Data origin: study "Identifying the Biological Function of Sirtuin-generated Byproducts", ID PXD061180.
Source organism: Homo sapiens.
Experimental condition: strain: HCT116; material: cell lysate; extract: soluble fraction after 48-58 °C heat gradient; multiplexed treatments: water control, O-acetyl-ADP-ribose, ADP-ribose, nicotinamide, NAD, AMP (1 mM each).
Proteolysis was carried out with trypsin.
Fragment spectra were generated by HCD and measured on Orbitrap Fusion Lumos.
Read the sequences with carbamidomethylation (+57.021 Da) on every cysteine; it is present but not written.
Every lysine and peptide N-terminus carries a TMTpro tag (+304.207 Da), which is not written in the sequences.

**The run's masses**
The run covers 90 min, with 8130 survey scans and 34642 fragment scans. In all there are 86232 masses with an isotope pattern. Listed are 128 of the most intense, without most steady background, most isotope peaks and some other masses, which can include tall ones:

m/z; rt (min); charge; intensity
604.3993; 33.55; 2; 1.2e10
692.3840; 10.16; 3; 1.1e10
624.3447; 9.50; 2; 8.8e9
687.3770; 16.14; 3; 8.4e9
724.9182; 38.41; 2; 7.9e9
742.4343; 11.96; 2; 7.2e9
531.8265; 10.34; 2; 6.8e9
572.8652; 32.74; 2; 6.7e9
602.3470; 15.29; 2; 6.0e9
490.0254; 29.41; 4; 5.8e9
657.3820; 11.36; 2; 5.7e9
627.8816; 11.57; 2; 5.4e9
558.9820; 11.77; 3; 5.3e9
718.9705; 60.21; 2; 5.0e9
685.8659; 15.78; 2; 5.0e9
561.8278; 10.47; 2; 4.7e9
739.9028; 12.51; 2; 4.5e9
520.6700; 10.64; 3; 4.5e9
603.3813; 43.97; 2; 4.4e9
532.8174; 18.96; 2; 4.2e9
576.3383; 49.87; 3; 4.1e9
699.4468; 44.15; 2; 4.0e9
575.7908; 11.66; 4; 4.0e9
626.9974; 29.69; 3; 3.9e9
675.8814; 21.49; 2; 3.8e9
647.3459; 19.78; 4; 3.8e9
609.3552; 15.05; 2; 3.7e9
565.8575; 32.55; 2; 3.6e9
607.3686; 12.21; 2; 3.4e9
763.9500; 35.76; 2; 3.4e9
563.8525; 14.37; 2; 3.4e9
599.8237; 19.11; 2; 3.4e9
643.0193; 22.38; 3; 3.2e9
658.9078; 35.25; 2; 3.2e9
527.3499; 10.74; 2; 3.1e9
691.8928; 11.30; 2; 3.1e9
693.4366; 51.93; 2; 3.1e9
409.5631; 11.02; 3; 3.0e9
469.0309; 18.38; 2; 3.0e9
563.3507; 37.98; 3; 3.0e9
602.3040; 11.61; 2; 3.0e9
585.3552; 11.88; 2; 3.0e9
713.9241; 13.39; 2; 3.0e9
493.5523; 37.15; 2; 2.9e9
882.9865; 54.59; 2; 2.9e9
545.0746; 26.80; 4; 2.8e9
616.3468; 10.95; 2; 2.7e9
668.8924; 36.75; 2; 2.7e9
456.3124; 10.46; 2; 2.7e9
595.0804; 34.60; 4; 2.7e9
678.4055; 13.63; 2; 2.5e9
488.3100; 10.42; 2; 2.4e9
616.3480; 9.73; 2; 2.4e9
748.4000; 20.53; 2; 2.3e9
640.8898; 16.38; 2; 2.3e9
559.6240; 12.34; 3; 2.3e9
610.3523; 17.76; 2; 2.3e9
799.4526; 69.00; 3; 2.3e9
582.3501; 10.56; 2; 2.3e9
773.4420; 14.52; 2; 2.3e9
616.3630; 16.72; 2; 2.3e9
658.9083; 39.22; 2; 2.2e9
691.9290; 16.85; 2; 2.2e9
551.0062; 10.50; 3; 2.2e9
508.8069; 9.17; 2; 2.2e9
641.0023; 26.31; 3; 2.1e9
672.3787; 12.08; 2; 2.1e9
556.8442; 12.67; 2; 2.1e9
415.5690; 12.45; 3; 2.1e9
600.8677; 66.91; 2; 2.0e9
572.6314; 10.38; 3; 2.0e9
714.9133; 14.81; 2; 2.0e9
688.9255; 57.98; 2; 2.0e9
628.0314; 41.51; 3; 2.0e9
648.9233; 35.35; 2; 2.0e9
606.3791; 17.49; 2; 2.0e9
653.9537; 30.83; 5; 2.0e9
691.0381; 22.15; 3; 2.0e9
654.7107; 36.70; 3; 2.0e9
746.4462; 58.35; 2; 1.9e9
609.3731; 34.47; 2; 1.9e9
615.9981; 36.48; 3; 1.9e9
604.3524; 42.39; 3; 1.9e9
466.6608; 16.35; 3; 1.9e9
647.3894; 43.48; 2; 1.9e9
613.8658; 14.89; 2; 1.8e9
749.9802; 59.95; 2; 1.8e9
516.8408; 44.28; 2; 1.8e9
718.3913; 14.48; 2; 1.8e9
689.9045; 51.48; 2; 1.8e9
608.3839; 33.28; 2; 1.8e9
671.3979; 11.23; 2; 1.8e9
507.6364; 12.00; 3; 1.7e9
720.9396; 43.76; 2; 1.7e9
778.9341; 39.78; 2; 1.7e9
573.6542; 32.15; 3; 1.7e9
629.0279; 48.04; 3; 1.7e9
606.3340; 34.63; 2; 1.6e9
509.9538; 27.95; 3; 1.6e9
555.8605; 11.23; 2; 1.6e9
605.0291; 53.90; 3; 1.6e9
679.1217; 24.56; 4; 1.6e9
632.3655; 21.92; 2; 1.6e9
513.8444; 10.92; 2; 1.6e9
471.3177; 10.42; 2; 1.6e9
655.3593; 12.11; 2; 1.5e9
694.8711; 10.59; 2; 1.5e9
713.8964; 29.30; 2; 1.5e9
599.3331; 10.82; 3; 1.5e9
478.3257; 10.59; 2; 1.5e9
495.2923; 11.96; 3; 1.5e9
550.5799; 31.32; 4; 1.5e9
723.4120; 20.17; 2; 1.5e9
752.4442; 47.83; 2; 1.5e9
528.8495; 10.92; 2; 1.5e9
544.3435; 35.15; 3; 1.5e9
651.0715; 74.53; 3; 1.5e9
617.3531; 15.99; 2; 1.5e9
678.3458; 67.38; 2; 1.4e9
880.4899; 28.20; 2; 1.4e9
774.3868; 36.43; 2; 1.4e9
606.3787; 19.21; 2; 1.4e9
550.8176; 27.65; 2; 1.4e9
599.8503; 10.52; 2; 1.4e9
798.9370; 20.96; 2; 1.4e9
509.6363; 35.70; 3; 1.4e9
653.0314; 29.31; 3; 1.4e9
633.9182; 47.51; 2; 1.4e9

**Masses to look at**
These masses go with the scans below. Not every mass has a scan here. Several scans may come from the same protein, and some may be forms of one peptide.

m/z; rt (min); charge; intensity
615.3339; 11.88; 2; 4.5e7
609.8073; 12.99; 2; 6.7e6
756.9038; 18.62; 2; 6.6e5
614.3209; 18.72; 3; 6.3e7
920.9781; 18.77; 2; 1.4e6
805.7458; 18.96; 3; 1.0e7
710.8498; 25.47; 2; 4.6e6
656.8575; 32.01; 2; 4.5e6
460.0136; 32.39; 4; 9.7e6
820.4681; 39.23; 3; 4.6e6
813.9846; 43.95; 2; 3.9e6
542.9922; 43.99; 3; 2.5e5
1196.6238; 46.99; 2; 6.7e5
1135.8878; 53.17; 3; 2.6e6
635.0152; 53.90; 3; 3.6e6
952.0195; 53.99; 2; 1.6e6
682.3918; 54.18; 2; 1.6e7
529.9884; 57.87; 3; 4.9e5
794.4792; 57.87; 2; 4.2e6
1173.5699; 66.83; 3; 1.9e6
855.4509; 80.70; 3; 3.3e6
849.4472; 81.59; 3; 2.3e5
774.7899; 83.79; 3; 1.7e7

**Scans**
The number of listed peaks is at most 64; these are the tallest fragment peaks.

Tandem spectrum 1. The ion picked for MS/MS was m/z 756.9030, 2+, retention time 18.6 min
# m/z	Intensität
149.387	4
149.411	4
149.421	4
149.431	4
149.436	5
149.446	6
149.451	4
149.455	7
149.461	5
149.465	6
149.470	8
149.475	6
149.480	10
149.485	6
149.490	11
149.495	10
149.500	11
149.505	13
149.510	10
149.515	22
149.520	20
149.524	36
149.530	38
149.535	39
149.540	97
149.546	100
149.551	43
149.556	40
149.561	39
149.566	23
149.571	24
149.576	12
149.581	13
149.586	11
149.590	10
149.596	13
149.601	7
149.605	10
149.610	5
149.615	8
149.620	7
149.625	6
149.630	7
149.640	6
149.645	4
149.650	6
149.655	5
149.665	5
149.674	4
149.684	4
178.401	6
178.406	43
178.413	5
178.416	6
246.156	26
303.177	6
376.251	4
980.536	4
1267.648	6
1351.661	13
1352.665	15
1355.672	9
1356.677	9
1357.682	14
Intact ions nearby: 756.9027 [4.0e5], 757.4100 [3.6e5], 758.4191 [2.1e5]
Candidate peptides: none found

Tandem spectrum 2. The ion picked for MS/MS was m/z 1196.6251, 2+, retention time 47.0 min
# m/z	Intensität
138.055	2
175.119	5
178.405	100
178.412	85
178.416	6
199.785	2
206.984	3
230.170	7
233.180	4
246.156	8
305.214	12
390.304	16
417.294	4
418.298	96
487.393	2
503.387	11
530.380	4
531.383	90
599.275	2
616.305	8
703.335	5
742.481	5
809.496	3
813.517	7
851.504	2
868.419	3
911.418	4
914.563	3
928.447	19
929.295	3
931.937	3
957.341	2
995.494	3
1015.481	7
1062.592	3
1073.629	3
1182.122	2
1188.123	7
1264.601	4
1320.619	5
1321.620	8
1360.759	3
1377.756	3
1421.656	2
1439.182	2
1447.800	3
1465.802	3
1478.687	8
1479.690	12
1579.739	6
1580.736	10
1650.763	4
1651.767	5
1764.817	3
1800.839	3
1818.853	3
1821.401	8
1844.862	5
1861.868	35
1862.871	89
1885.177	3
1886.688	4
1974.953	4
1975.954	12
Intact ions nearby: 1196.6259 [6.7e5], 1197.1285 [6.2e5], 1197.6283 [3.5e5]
Candidate peptides:
#1 LIPNATGTGTFSPGASPGSEAR: 99%
From: Serine/threonine-protein kinase N1 (PKN1, Q16512)
Fragment annotation: 175.119 (y1+), 246.156 (y2+), 305.214 (tag ion), 390.304 (a1+), 418.298 (b1+), 503.387 (a2+), 531.383 (b2+), 599.275 (y6-NH3+), 616.305 (y6+), 703.335 (y7+), 742.481 (b4+), 813.517 (b5+), 911.418 (y10-NH3+), 914.563 (b6+), 928.447 (y10+), 1015.481 (y11+), 1188.123 (precursor-NH3++), 1320.619 (y14+), 1421.656 (y15+), 1478.687 (y16+), 1479.690 (y16+ isotope), 1579.739 (y17+), 1580.736 (y17+ isotope), 1650.763 (y18+), 1651.767 (y18+ isotope), 1764.817 (y19+), 1861.868 (y20+), 1974.953 (y21+)

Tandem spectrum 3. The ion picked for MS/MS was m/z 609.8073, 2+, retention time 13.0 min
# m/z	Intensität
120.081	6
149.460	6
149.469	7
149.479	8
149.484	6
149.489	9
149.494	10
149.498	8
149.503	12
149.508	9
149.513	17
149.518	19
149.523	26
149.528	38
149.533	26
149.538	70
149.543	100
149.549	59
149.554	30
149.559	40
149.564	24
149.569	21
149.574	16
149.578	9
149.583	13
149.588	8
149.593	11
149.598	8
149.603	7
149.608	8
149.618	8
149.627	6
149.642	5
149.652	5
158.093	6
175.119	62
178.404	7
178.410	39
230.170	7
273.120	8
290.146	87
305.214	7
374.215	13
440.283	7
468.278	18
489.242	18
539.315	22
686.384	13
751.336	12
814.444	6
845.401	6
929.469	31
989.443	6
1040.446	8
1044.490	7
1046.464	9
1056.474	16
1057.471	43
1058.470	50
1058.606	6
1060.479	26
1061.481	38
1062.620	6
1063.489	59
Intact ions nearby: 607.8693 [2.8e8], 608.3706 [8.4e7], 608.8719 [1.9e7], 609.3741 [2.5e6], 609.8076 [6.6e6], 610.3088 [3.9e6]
Candidate peptides:
#1 YAFQDDR: 99%
From: Rho-associated protein kinase 2 (ROCK2, O75116) (or a close relative)
Fragment annotation: 120.081 (F immonium), 158.093 (y1-NH3+), 175.119 (y1+), 273.120 (y2-NH3+), 290.146 (y2+), 305.214 (tag ion), 440.283 (a1+), 468.278 (b1+), 539.315 (b2+), 686.384 (b3+), 751.336 (y6+), 814.444 (b4+), 929.469 (b5+), 1044.490 (b6+)

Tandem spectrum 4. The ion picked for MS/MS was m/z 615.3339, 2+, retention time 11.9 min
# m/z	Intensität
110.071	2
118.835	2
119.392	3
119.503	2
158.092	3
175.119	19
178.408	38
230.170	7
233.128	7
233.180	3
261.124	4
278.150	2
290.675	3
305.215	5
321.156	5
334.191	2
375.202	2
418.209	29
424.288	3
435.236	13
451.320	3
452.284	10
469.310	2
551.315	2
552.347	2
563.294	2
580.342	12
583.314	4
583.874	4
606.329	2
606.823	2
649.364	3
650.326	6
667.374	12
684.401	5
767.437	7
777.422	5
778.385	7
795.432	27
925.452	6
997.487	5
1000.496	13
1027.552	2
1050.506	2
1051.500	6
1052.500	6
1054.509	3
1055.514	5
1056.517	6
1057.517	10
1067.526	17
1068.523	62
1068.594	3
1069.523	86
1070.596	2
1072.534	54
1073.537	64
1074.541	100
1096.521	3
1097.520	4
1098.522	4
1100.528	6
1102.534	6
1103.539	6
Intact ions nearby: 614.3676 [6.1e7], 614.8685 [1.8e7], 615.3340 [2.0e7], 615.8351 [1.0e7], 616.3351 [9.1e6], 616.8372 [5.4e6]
Candidate peptides:
#1 FQSQPYR: 99%
From: Tetratricopeptide repeat protein 4 (TTC4, O95801)
Fragment annotation: 158.092 (y1-NH3+), 175.119 (y1+), 305.215 (tag ion), 321.156 (y2-NH3+), 418.209 (y3-NH3+), 424.288 (a1+), 435.236 (y3+), 452.284 (b1+), 552.347 (a2+), 563.294 (y4+), 580.342 (b2+), 606.329 (precursor-H2O++), 606.823 (precursor-NH3++), 649.364 (b3-H2O+), 650.326 (y5+), 667.374 (b3+), 767.437 (a4+), 777.422 (b4-H2O+), 778.385 (y6+), 795.432 (b4+)

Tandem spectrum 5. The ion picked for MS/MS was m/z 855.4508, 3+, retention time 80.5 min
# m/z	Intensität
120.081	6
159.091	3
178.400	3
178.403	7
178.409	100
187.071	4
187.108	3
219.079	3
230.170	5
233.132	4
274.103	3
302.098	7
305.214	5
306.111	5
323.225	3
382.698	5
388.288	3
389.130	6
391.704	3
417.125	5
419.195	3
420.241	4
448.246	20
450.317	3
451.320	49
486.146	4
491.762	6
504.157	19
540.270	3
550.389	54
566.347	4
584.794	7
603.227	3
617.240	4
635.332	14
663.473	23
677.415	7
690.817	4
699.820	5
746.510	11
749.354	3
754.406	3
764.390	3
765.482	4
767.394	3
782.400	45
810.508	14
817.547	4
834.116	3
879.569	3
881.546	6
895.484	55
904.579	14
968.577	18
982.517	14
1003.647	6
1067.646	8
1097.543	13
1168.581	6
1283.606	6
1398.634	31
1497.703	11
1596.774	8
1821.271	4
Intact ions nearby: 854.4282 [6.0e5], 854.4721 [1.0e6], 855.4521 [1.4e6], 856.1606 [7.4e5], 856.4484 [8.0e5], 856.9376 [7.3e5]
Candidate peptides:
#1 DGGTFISDADDVVSAM[+15.9949]IVK: 99%
From: Protein IWS1 homolog (IWS1, Q96ST2)
Fragment annotation: 120.081 (F immonium), 187.071 (int. DA), 187.108 (int. VS), 219.079 (int. AM[+15.9949]), 274.103 (int. SDA), 302.098 (int. DAD), 305.214 (tag ion), 306.111 (int. SAM[+15.9949]), 389.130 (int. SDAD), 417.125 (int. DADD), 419.195 (int. SAM[+15.9949]I), 420.241 (b1+), 451.320 (y1+), 550.389 (y2+), 635.332 (b4+), 663.473 (y3+), 746.510 (y4-CH4SO+), 754.406 (a5+), 764.390 (b5-H2O+), 782.400 (b5+), 810.508 (y4+), 817.547 (y5-CH4SO+), 834.116 (precursor-CH4SO+++), 881.546 (y5+), 895.484 (b6+), 904.579 (y6-CH4SO+), 968.577 (y6+), 982.517 (b7+), 1003.647 (y7-CH4SO+), 1067.646 (y7+), 1097.543 (b8+), 1168.581 (b9+), 1283.606 (b10+), 1398.634 (b11+), 1497.703 (b12+), 1596.774 (b13+)

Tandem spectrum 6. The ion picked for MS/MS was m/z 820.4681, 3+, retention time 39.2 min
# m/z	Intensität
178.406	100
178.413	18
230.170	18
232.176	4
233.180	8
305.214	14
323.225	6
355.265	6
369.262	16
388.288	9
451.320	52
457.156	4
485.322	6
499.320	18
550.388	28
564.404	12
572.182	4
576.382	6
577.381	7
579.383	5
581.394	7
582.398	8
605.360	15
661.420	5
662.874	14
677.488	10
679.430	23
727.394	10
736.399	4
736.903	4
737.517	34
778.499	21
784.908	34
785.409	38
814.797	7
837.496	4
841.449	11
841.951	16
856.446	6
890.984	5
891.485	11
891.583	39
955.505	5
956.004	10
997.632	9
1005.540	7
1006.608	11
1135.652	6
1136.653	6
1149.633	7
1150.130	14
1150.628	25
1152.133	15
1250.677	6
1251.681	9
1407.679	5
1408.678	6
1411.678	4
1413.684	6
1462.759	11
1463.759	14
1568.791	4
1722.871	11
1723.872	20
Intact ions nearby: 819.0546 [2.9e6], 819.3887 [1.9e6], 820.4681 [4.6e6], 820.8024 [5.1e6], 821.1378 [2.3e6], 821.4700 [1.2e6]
Candidate peptides:
#1 KPYPDDEN[+0.9840]LVEVK: 99%
From: Puromycin-sensitive aminopeptidase (NPEPPS, P55786) (or a close relative)
Fragment annotation: 305.214 (tag ion), 369.262 (b1++), 451.320 (y1+), 457.156 (int. PDDE), 499.320 (b3++), 550.388 (y2+), 572.182 (int. PDDEN[+0.9840]), 605.360 (b5++), 661.420 (y3-H2O+), 662.874 (b6++), 679.430 (y3+), 727.394 (b7++), 737.517 (b1+), 778.499 (y4+), 784.908 (b8++), 785.409 (b8++ isotope), 814.797 (precursor-NH3+++), 841.449 (b9++), 841.951 (b9++ isotope), 890.984 (b10++), 891.485 (b10++ isotope), 891.583 (y5+), 955.505 (b11++), 956.004 (b11++ isotope), 997.632 (b3+), 1006.608 (y6+), 1135.652 (y7+), 1136.653 (y7+ isotope), 1250.677 (y8+), 1251.681 (y8+ isotope), 1462.759 (y10+), 1463.759 (y10+ isotope), 1722.871 (y12+), 1723.872 (y12+ isotope)

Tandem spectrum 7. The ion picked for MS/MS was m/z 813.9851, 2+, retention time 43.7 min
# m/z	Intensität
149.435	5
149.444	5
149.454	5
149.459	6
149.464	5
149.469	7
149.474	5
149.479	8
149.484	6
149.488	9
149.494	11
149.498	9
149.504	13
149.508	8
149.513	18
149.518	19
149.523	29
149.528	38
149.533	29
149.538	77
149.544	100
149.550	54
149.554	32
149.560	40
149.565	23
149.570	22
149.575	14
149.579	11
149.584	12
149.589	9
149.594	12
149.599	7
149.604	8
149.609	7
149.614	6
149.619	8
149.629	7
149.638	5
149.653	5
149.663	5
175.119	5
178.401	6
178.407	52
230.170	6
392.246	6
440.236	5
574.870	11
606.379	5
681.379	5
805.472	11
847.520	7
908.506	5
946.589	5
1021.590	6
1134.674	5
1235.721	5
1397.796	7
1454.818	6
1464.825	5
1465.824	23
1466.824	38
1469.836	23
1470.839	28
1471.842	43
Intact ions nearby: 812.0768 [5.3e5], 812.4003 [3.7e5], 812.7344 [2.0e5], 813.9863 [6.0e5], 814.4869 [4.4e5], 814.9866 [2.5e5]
Candidate peptides:
#1 STLLQVLQHQR: 90%
From: Tetratricopeptide repeat protein 4 (TTC4, O95801)
Fragment annotation: 175.119 (y1+), 392.246 (b1+), 440.236 (y3+), 606.379 (b3+), 681.379 (y5+), 805.472 (precursor-NH3++), 847.520 (b5+), 908.506 (y7+), 946.589 (b6+), 1021.590 (y8+), 1134.674 (y9+), 1235.721 (y10+)

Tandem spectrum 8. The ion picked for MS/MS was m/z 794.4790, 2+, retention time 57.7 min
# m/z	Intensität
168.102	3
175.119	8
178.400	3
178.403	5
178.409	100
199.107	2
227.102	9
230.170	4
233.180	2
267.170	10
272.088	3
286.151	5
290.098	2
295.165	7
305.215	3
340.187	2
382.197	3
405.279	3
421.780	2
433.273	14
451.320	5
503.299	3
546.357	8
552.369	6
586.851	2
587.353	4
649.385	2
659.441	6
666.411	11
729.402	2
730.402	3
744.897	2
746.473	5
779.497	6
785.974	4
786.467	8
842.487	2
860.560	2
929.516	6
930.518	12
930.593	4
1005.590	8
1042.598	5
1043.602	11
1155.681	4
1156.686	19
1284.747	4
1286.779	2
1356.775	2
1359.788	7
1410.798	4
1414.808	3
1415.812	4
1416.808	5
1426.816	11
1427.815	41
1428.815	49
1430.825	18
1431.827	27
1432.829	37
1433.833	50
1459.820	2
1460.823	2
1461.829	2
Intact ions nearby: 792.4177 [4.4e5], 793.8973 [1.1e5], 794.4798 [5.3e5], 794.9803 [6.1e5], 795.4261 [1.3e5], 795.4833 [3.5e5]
Candidate peptides:
#1 QLLSLAANGIQR: 90%
From: Nucleoporin p58/p45 (NUP58, Q9BVL2)
Fragment annotation: 175.119 (y1+), 286.151 (y2-NH3+), 305.215 (tag ion), 405.279 (a1+), 433.273 (b1+), 546.357 (b2+), 659.441 (b3+), 729.402 (y7+), 746.473 (b4+), 842.487 (y8+), 929.516 (y9+), 930.593 (b6+), 1042.598 (y10+), 1155.681 (y11+)

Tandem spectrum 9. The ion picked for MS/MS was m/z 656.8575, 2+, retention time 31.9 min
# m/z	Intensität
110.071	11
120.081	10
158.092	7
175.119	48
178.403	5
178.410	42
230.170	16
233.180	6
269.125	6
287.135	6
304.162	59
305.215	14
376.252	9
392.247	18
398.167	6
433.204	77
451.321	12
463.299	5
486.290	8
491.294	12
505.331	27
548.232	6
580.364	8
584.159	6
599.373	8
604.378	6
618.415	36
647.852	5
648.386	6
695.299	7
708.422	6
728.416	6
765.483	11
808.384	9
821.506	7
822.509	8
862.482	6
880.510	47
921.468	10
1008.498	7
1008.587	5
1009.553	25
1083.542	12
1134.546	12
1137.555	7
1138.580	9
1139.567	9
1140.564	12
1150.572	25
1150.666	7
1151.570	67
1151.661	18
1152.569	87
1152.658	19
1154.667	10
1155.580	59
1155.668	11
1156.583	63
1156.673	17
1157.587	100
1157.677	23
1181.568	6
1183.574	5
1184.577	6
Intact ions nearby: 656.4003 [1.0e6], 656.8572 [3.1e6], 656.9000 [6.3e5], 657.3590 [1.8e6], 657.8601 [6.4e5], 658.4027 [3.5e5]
Candidate peptides:
#1 SIIFDEER: 99%
From: Tetratricopeptide repeat protein 4 (TTC4, O95801)
Fragment annotation: 120.081 (F immonium), 158.092 (y1-NH3+), 175.119 (y1+), 287.135 (y2-NH3+), 304.162 (y2+), 305.215 (tag ion), 392.247 (b1+), 433.204 (y3+), 505.331 (b2+), 548.232 (y4+), 618.415 (b3+), 647.852 (precursor-H2O++), 695.299 (y5+), 765.483 (b4+), 808.384 (y6+), 880.510 (b5+), 921.468 (y7+), 1009.553 (b6+)

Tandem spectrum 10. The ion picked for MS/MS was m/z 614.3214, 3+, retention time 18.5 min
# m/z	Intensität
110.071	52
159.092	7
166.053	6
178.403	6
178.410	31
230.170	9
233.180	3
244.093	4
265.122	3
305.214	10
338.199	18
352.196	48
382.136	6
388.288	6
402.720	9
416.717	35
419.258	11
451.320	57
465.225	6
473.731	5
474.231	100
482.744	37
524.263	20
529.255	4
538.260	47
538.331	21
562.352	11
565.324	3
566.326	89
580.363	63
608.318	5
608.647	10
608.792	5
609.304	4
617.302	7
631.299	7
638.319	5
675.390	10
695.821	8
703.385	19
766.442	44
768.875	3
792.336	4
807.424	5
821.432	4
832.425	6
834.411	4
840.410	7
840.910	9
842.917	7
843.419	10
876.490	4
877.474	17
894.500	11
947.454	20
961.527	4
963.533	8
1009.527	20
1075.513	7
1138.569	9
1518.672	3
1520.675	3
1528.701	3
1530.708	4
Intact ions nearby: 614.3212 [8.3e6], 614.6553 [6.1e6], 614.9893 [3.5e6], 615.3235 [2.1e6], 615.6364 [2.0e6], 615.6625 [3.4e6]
Candidate peptides:
#1 GGFHEDQWEK: 99%
From: Tetratricopeptide repeat protein 4 (TTC4, O95801)
Fragment annotation: 110.071 (H immonium), 159.092 (W immonium), 244.093 (int. DQ), 305.214 (tag ion), 352.196 (b4++), 382.136 (int. HED), 416.717 (b5++), 419.258 (b2+), 451.320 (y1+), 465.225 (b6-H2O++), 474.231 (b6++), 529.255 (b7-H2O++), 538.260 (b7++), 538.331 (a3+), 562.352 (y2-H2O+), 566.326 (b3+), 580.363 (y2+), 608.318 (precursor-H2O+++), 608.647 (precursor-NH3+++), 631.299 (b8++), 638.319 (y7++), 675.390 (a4+), 695.821 (b9++), 703.385 (b4+), 766.442 (y3+), 832.425 (b5+), 876.490 (y4-H2O+), 877.474 (y4-NH3+), 894.500 (y4+), 947.454 (b6+), 1009.527 (y5+), 1075.513 (b7+), 1138.569 (y6+)

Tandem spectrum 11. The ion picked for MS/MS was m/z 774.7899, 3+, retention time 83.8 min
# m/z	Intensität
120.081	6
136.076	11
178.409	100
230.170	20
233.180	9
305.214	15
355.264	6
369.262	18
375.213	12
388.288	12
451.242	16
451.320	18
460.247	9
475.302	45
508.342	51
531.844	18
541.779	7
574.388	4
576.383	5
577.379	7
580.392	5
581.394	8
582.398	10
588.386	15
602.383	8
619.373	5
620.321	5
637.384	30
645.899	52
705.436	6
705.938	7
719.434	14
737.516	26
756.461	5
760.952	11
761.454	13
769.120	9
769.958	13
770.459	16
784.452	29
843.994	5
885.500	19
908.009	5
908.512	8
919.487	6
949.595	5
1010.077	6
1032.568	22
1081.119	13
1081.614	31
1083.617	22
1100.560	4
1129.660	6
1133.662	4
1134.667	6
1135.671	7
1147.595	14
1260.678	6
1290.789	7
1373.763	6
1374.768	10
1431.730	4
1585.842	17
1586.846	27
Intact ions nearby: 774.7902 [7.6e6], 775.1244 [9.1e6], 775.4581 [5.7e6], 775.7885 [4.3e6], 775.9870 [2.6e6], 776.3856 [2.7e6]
Candidate peptides:
#1 KPDLLDFTFEGK: 99%
From: Puromycin-sensitive aminopeptidase (NPEPPS, P55786) (or a close relative)
Fragment annotation: 120.081 (F immonium), 305.214 (tag ion), 369.262 (b1++), 451.320 (y1+), 475.302 (b3++), 508.342 (y2+), 531.844 (b4++), 588.386 (b5++), 619.373 (y3-H2O+), 637.384 (y3+), 645.899 (b6++), 719.434 (b7++), 737.516 (b1+), 760.952 (b8-H2O++), 761.454 (b8-H2O++ isotope), 769.120 (precursor-NH3+++), 769.958 (b8++), 770.459 (b8++ isotope), 784.452 (y4+), 885.500 (y5+), 908.009 (b10++), 908.512 (b10++ isotope), 949.595 (b3+), 1032.568 (y6+), 1147.595 (y7+), 1260.678 (y8+), 1290.789 (b6+), 1373.763 (y9+), 1374.768 (y9+ isotope), 1585.842 (y11+), 1586.846 (y11+ isotope)

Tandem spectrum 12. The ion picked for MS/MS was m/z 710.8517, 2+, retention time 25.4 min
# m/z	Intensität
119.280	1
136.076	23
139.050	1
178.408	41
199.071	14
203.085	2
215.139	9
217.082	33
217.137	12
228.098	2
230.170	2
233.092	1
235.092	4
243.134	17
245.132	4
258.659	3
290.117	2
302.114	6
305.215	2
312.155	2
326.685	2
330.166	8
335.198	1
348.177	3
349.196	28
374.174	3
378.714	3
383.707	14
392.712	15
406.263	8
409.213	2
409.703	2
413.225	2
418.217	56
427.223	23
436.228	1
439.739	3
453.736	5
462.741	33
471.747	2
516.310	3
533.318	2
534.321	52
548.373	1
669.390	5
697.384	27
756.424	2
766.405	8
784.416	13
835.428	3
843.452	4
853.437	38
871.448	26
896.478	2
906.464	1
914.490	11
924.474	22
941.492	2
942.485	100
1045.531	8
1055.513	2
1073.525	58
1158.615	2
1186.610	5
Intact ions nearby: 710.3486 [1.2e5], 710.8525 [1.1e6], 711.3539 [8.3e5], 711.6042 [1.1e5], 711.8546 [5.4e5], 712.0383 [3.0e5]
Candidate peptides:
#1 TQYSSAMLES: 99%
From: Puromycin-sensitive aminopeptidase (NPEPPS, P55786)
Fragment annotation: 136.076 (Y immonium), 203.085 (int. AM), 215.139 (int. LE-CO), 217.082 (y2-H2O+), 217.137 (int. ML-CO), 235.092 (y2+), 243.134 (int. LE), 245.132 (int. ML), 290.117 (int. SAM), 305.215 (tag ion), 330.166 (y3-H2O+), 348.177 (y3+), 374.174 (int. MLE), 406.263 (b1+), 516.310 (b2-H2O+), 534.321 (b2+), 669.390 (a3+), 697.384 (b3+), 756.424 (a4+), 766.405 (b4-H2O+), 784.416 (b4+), 843.452 (a5+), 853.437 (b5-H2O+), 871.448 (b5+), 914.490 (a6+), 924.474 (b6-H2O+), 942.485 (b6+), 1045.531 (a7+), 1055.513 (b7-H2O+), 1073.525 (b7+), 1158.615 (a8+), 1186.610 (b8+)

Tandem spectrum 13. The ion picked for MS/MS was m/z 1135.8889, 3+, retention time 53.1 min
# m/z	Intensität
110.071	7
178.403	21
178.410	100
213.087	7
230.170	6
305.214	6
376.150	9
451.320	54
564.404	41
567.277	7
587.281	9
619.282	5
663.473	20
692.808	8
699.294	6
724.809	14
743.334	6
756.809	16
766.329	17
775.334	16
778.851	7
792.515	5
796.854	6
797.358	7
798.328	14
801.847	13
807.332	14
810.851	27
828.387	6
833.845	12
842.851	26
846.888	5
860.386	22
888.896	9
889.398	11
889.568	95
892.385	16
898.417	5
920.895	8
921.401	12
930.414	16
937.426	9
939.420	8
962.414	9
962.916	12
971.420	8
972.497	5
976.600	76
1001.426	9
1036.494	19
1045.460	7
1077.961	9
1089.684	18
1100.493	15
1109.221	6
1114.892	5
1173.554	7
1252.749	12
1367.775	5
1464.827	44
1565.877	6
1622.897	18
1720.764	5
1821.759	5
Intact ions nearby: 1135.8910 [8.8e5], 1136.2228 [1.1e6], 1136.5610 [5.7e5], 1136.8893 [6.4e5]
Candidate peptides:
#1 M[+15.9949]DETGM[+15.9949]VHCDTAVGTPDYISPEVLK: 99%
From: Rho-associated protein kinase 2 (ROCK2, O75116)
Fragment annotation: 110.071 (H immonium), 213.087 (int. PD), 305.214 (tag ion), 376.150 (int. PDY), 451.320 (y1+), 564.404 (y2+), 567.277 (b2+), 619.282 (b8++), 663.473 (y3+), 699.294 (b9++), 756.809 (b10++), 792.515 (y4+), 798.328 (b11-H2O++), 807.332 (b11++), 833.845 (b12-H2O++), 842.851 (b12++), 889.568 (y5+), 892.385 (b13++), 920.895 (b14++), 921.401 (b14++ isotope), 937.426 (b6-CH4SO+), 962.414 (b15-H2O++), 962.916 (b15-H2O++ isotope), 971.420 (b15++), 976.600 (y6+), 1001.426 (b6+), 1036.494 (b7-CH4SO+), 1089.684 (y7+), 1100.493 (b7+), 1173.554 (b8-CH4SO+), 1252.749 (y8+), 1367.775 (y9+), 1464.827 (y10+), 1565.877 (y11+), 1622.897 (y12+)

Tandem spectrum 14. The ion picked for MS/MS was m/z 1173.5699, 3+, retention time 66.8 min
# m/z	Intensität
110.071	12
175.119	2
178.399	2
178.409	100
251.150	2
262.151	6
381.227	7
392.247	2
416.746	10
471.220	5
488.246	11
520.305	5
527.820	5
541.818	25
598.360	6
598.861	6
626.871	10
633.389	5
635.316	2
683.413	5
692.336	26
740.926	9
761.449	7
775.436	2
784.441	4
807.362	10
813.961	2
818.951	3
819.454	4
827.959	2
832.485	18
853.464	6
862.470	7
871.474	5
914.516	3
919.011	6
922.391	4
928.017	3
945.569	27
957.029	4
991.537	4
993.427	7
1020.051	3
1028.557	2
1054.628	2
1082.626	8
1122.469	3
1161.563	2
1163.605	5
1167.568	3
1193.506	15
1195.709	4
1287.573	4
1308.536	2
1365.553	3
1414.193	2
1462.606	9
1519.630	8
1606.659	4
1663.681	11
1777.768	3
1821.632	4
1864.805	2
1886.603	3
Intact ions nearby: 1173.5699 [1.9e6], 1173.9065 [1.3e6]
Candidate peptides:
#1 SQLQALHIGLDSSSIGSGPGDAEADDGFPESR isolated at M+1: 99%
From: Rho-associated protein kinase 2 (ROCK2, O75116)
Fragment annotation: 110.071 (H immonium), 175.119 (y1+), 251.150 (int. LH), 262.151 (y2+), 392.247 (b1+), 471.220 (y4-NH3+), 488.246 (y4+), 520.305 (b2+), 541.818 (b7++), 598.360 (b8++), 598.861 (b8++ isotope), 626.871 (b9++), 633.389 (b3+), 635.316 (y5+), 683.413 (b10++), 692.336 (y6+), 740.926 (b11++), 761.449 (b4+), 775.436 (b12-H2O++), 784.441 (b12++), 807.362 (y7+), 818.951 (b13-H2O++), 819.454 (b13-H2O++ isotope), 827.959 (b13++), 832.485 (b5+), 862.470 (b14-H2O++), 871.474 (b14++), 919.011 (b15-H2O++), 922.391 (y8+), 928.017 (b15++), 945.569 (b6+), 991.537 (b17-NH3++), 993.427 (y9+), 1028.557 (b18++), 1054.628 (a7+), 1082.626 (b7+), 1122.469 (y10+), 1167.568 (precursor-NH3+++), 1193.506 (y11+), 1195.709 (b8+), 1308.536 (y12+), 1365.553 (y13+), 1462.606 (y14+), 1519.630 (y15+), 1606.659 (y16+), 1663.681 (y17+)

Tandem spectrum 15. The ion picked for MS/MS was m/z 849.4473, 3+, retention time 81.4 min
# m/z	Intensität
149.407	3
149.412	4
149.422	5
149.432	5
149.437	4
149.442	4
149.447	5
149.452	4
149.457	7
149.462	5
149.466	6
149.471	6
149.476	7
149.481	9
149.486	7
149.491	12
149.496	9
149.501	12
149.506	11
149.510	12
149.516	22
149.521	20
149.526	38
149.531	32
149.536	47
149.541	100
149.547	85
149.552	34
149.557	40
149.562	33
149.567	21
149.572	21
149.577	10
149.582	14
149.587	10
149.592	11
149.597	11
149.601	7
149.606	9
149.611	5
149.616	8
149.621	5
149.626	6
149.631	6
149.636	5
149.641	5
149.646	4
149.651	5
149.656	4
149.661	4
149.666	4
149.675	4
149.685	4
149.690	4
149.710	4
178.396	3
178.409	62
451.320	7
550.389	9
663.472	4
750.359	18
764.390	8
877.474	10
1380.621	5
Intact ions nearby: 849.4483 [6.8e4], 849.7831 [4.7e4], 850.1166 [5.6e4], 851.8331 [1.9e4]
Candidate peptides:
#1 DGGT[-18.0106]FISDADDVVSAM[+15.9949]IVK: 15%
#2 D[-18.0106]GGTFISDADDVVSAM[+15.9949]IVK: 15%
The peaks do not settle the modification site.
From: Protein IWS1 homolog (IWS1, Q96ST2), if the peptide is right
Fragment annotation, taking the likeliest candidate: 451.320 (y1+), 550.389 (y2+), 663.472 (y3+), 764.390 (b5+), 877.474 (b6+), 1380.621 (b11+)

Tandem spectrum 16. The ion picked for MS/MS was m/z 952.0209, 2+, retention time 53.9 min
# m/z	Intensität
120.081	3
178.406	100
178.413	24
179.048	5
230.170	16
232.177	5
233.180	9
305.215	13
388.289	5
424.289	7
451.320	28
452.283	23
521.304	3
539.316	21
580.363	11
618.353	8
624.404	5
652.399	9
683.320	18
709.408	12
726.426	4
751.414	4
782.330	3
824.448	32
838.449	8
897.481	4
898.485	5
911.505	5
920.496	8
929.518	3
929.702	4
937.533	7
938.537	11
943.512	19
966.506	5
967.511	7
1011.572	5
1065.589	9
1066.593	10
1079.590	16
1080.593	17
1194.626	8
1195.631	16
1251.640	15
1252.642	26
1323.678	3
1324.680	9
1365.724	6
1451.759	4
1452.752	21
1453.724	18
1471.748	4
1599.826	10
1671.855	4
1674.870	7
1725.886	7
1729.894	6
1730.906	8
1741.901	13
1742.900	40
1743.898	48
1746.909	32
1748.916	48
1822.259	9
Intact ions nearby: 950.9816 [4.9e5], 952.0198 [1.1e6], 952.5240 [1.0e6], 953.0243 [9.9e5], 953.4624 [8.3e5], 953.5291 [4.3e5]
Candidate peptides:
#1 FSIGDLQEEEK: 99%
From: MAP3K12-binding inhibitory protein 1 (MBIP, Q9NS73)
Fragment annotation: 120.081 (F immonium), 305.215 (tag ion), 424.289 (a1+), 451.320 (y1+), 452.283 (b1+), 521.304 (b2-H2O+), 539.316 (b2+), 580.363 (y2+), 624.404 (a3+), 652.399 (b3+), 824.448 (b5+), 838.449 (y4+), 937.533 (b6+), 943.512 (precursor-NH3++), 966.506 (y5+), 1065.589 (b7+), 1066.593 (b7+ isotope), 1079.590 (y6+), 1080.593 (y6+ isotope), 1194.626 (b8+), 1251.640 (y8+), 1323.678 (b9+), 1451.759 (y10+)

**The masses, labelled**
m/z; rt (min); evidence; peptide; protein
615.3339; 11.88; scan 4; FQSQPYR; TTC4
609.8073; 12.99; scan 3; YAFQDDR; ROCK2 (or a close relative)
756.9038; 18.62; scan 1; unknown; -
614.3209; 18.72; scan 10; GGFHEDQWEK; TTC4
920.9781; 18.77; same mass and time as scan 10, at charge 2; GGFHEDQWEK; TTC4
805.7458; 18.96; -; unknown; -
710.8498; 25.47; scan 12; TQYSSAMLES; NPEPPS
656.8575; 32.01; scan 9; SIIFDEER; TTC4
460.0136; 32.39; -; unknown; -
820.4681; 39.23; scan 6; KPYPDDEN[+0.9840]LVEVK; NPEPPS (or a close relative)
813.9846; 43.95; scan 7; STLLQVLQHQR; TTC4
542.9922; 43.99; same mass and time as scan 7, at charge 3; STLLQVLQHQR; TTC4
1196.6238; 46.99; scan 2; LIPNATGTGTFSPGASPGSEAR; PKN1
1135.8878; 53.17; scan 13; M[+15.9949]DETGM[+15.9949]VHCDTAVGTPDYISPEVLK; ROCK2
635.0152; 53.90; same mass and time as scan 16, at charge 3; FSIGDLQEEEK; MBIP
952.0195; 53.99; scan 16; FSIGDLQEEEK; MBIP
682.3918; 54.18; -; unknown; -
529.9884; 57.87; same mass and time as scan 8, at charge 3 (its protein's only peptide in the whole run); QLLSLAANGIQR; NUP58 (rests on one peptide)
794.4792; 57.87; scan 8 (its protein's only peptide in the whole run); QLLSLAANGIQR; NUP58 (rests on one peptide)
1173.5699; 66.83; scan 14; SQLQALHIGLDSSSIGSGPGDAEADDGFPESR isolated at M+1; ROCK2
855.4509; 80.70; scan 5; DGGTFISDADDVVSAM[+15.9949]IVK; IWS1
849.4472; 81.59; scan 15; DGGT[-18.0106]FISDADDVVSAM[+15.9949]IVK (only a guess); IWS1, if the peptide is right
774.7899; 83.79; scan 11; KPDLLDFTFEGK; NPEPPS (or a close relative)

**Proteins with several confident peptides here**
- Scans 3, 13 and 14: 3 peptides of Rho-associated protein kinase 2 (ROCK2, O75116). These scans cover residues 157-163, 239-263 and 1121-1152 of its 1388 residues. 1 of the peptides could also come from a close relative.
- Scans 4, 7, 9 and 10: 4 peptides of Tetratricopeptide repeat protein 4 (TTC4, O95801). These scans cover residues 21-37, 66-73 and 344-354 of its 387 residues.
- Scans 6, 11 and 12: 3 peptides of Puromycin-sensitive aminopeptidase (NPEPPS, P55786). These scans cover residues 68-79, 222-234 and 591-600 of its 919 residues. 2 of the peptides could also come from a close relative.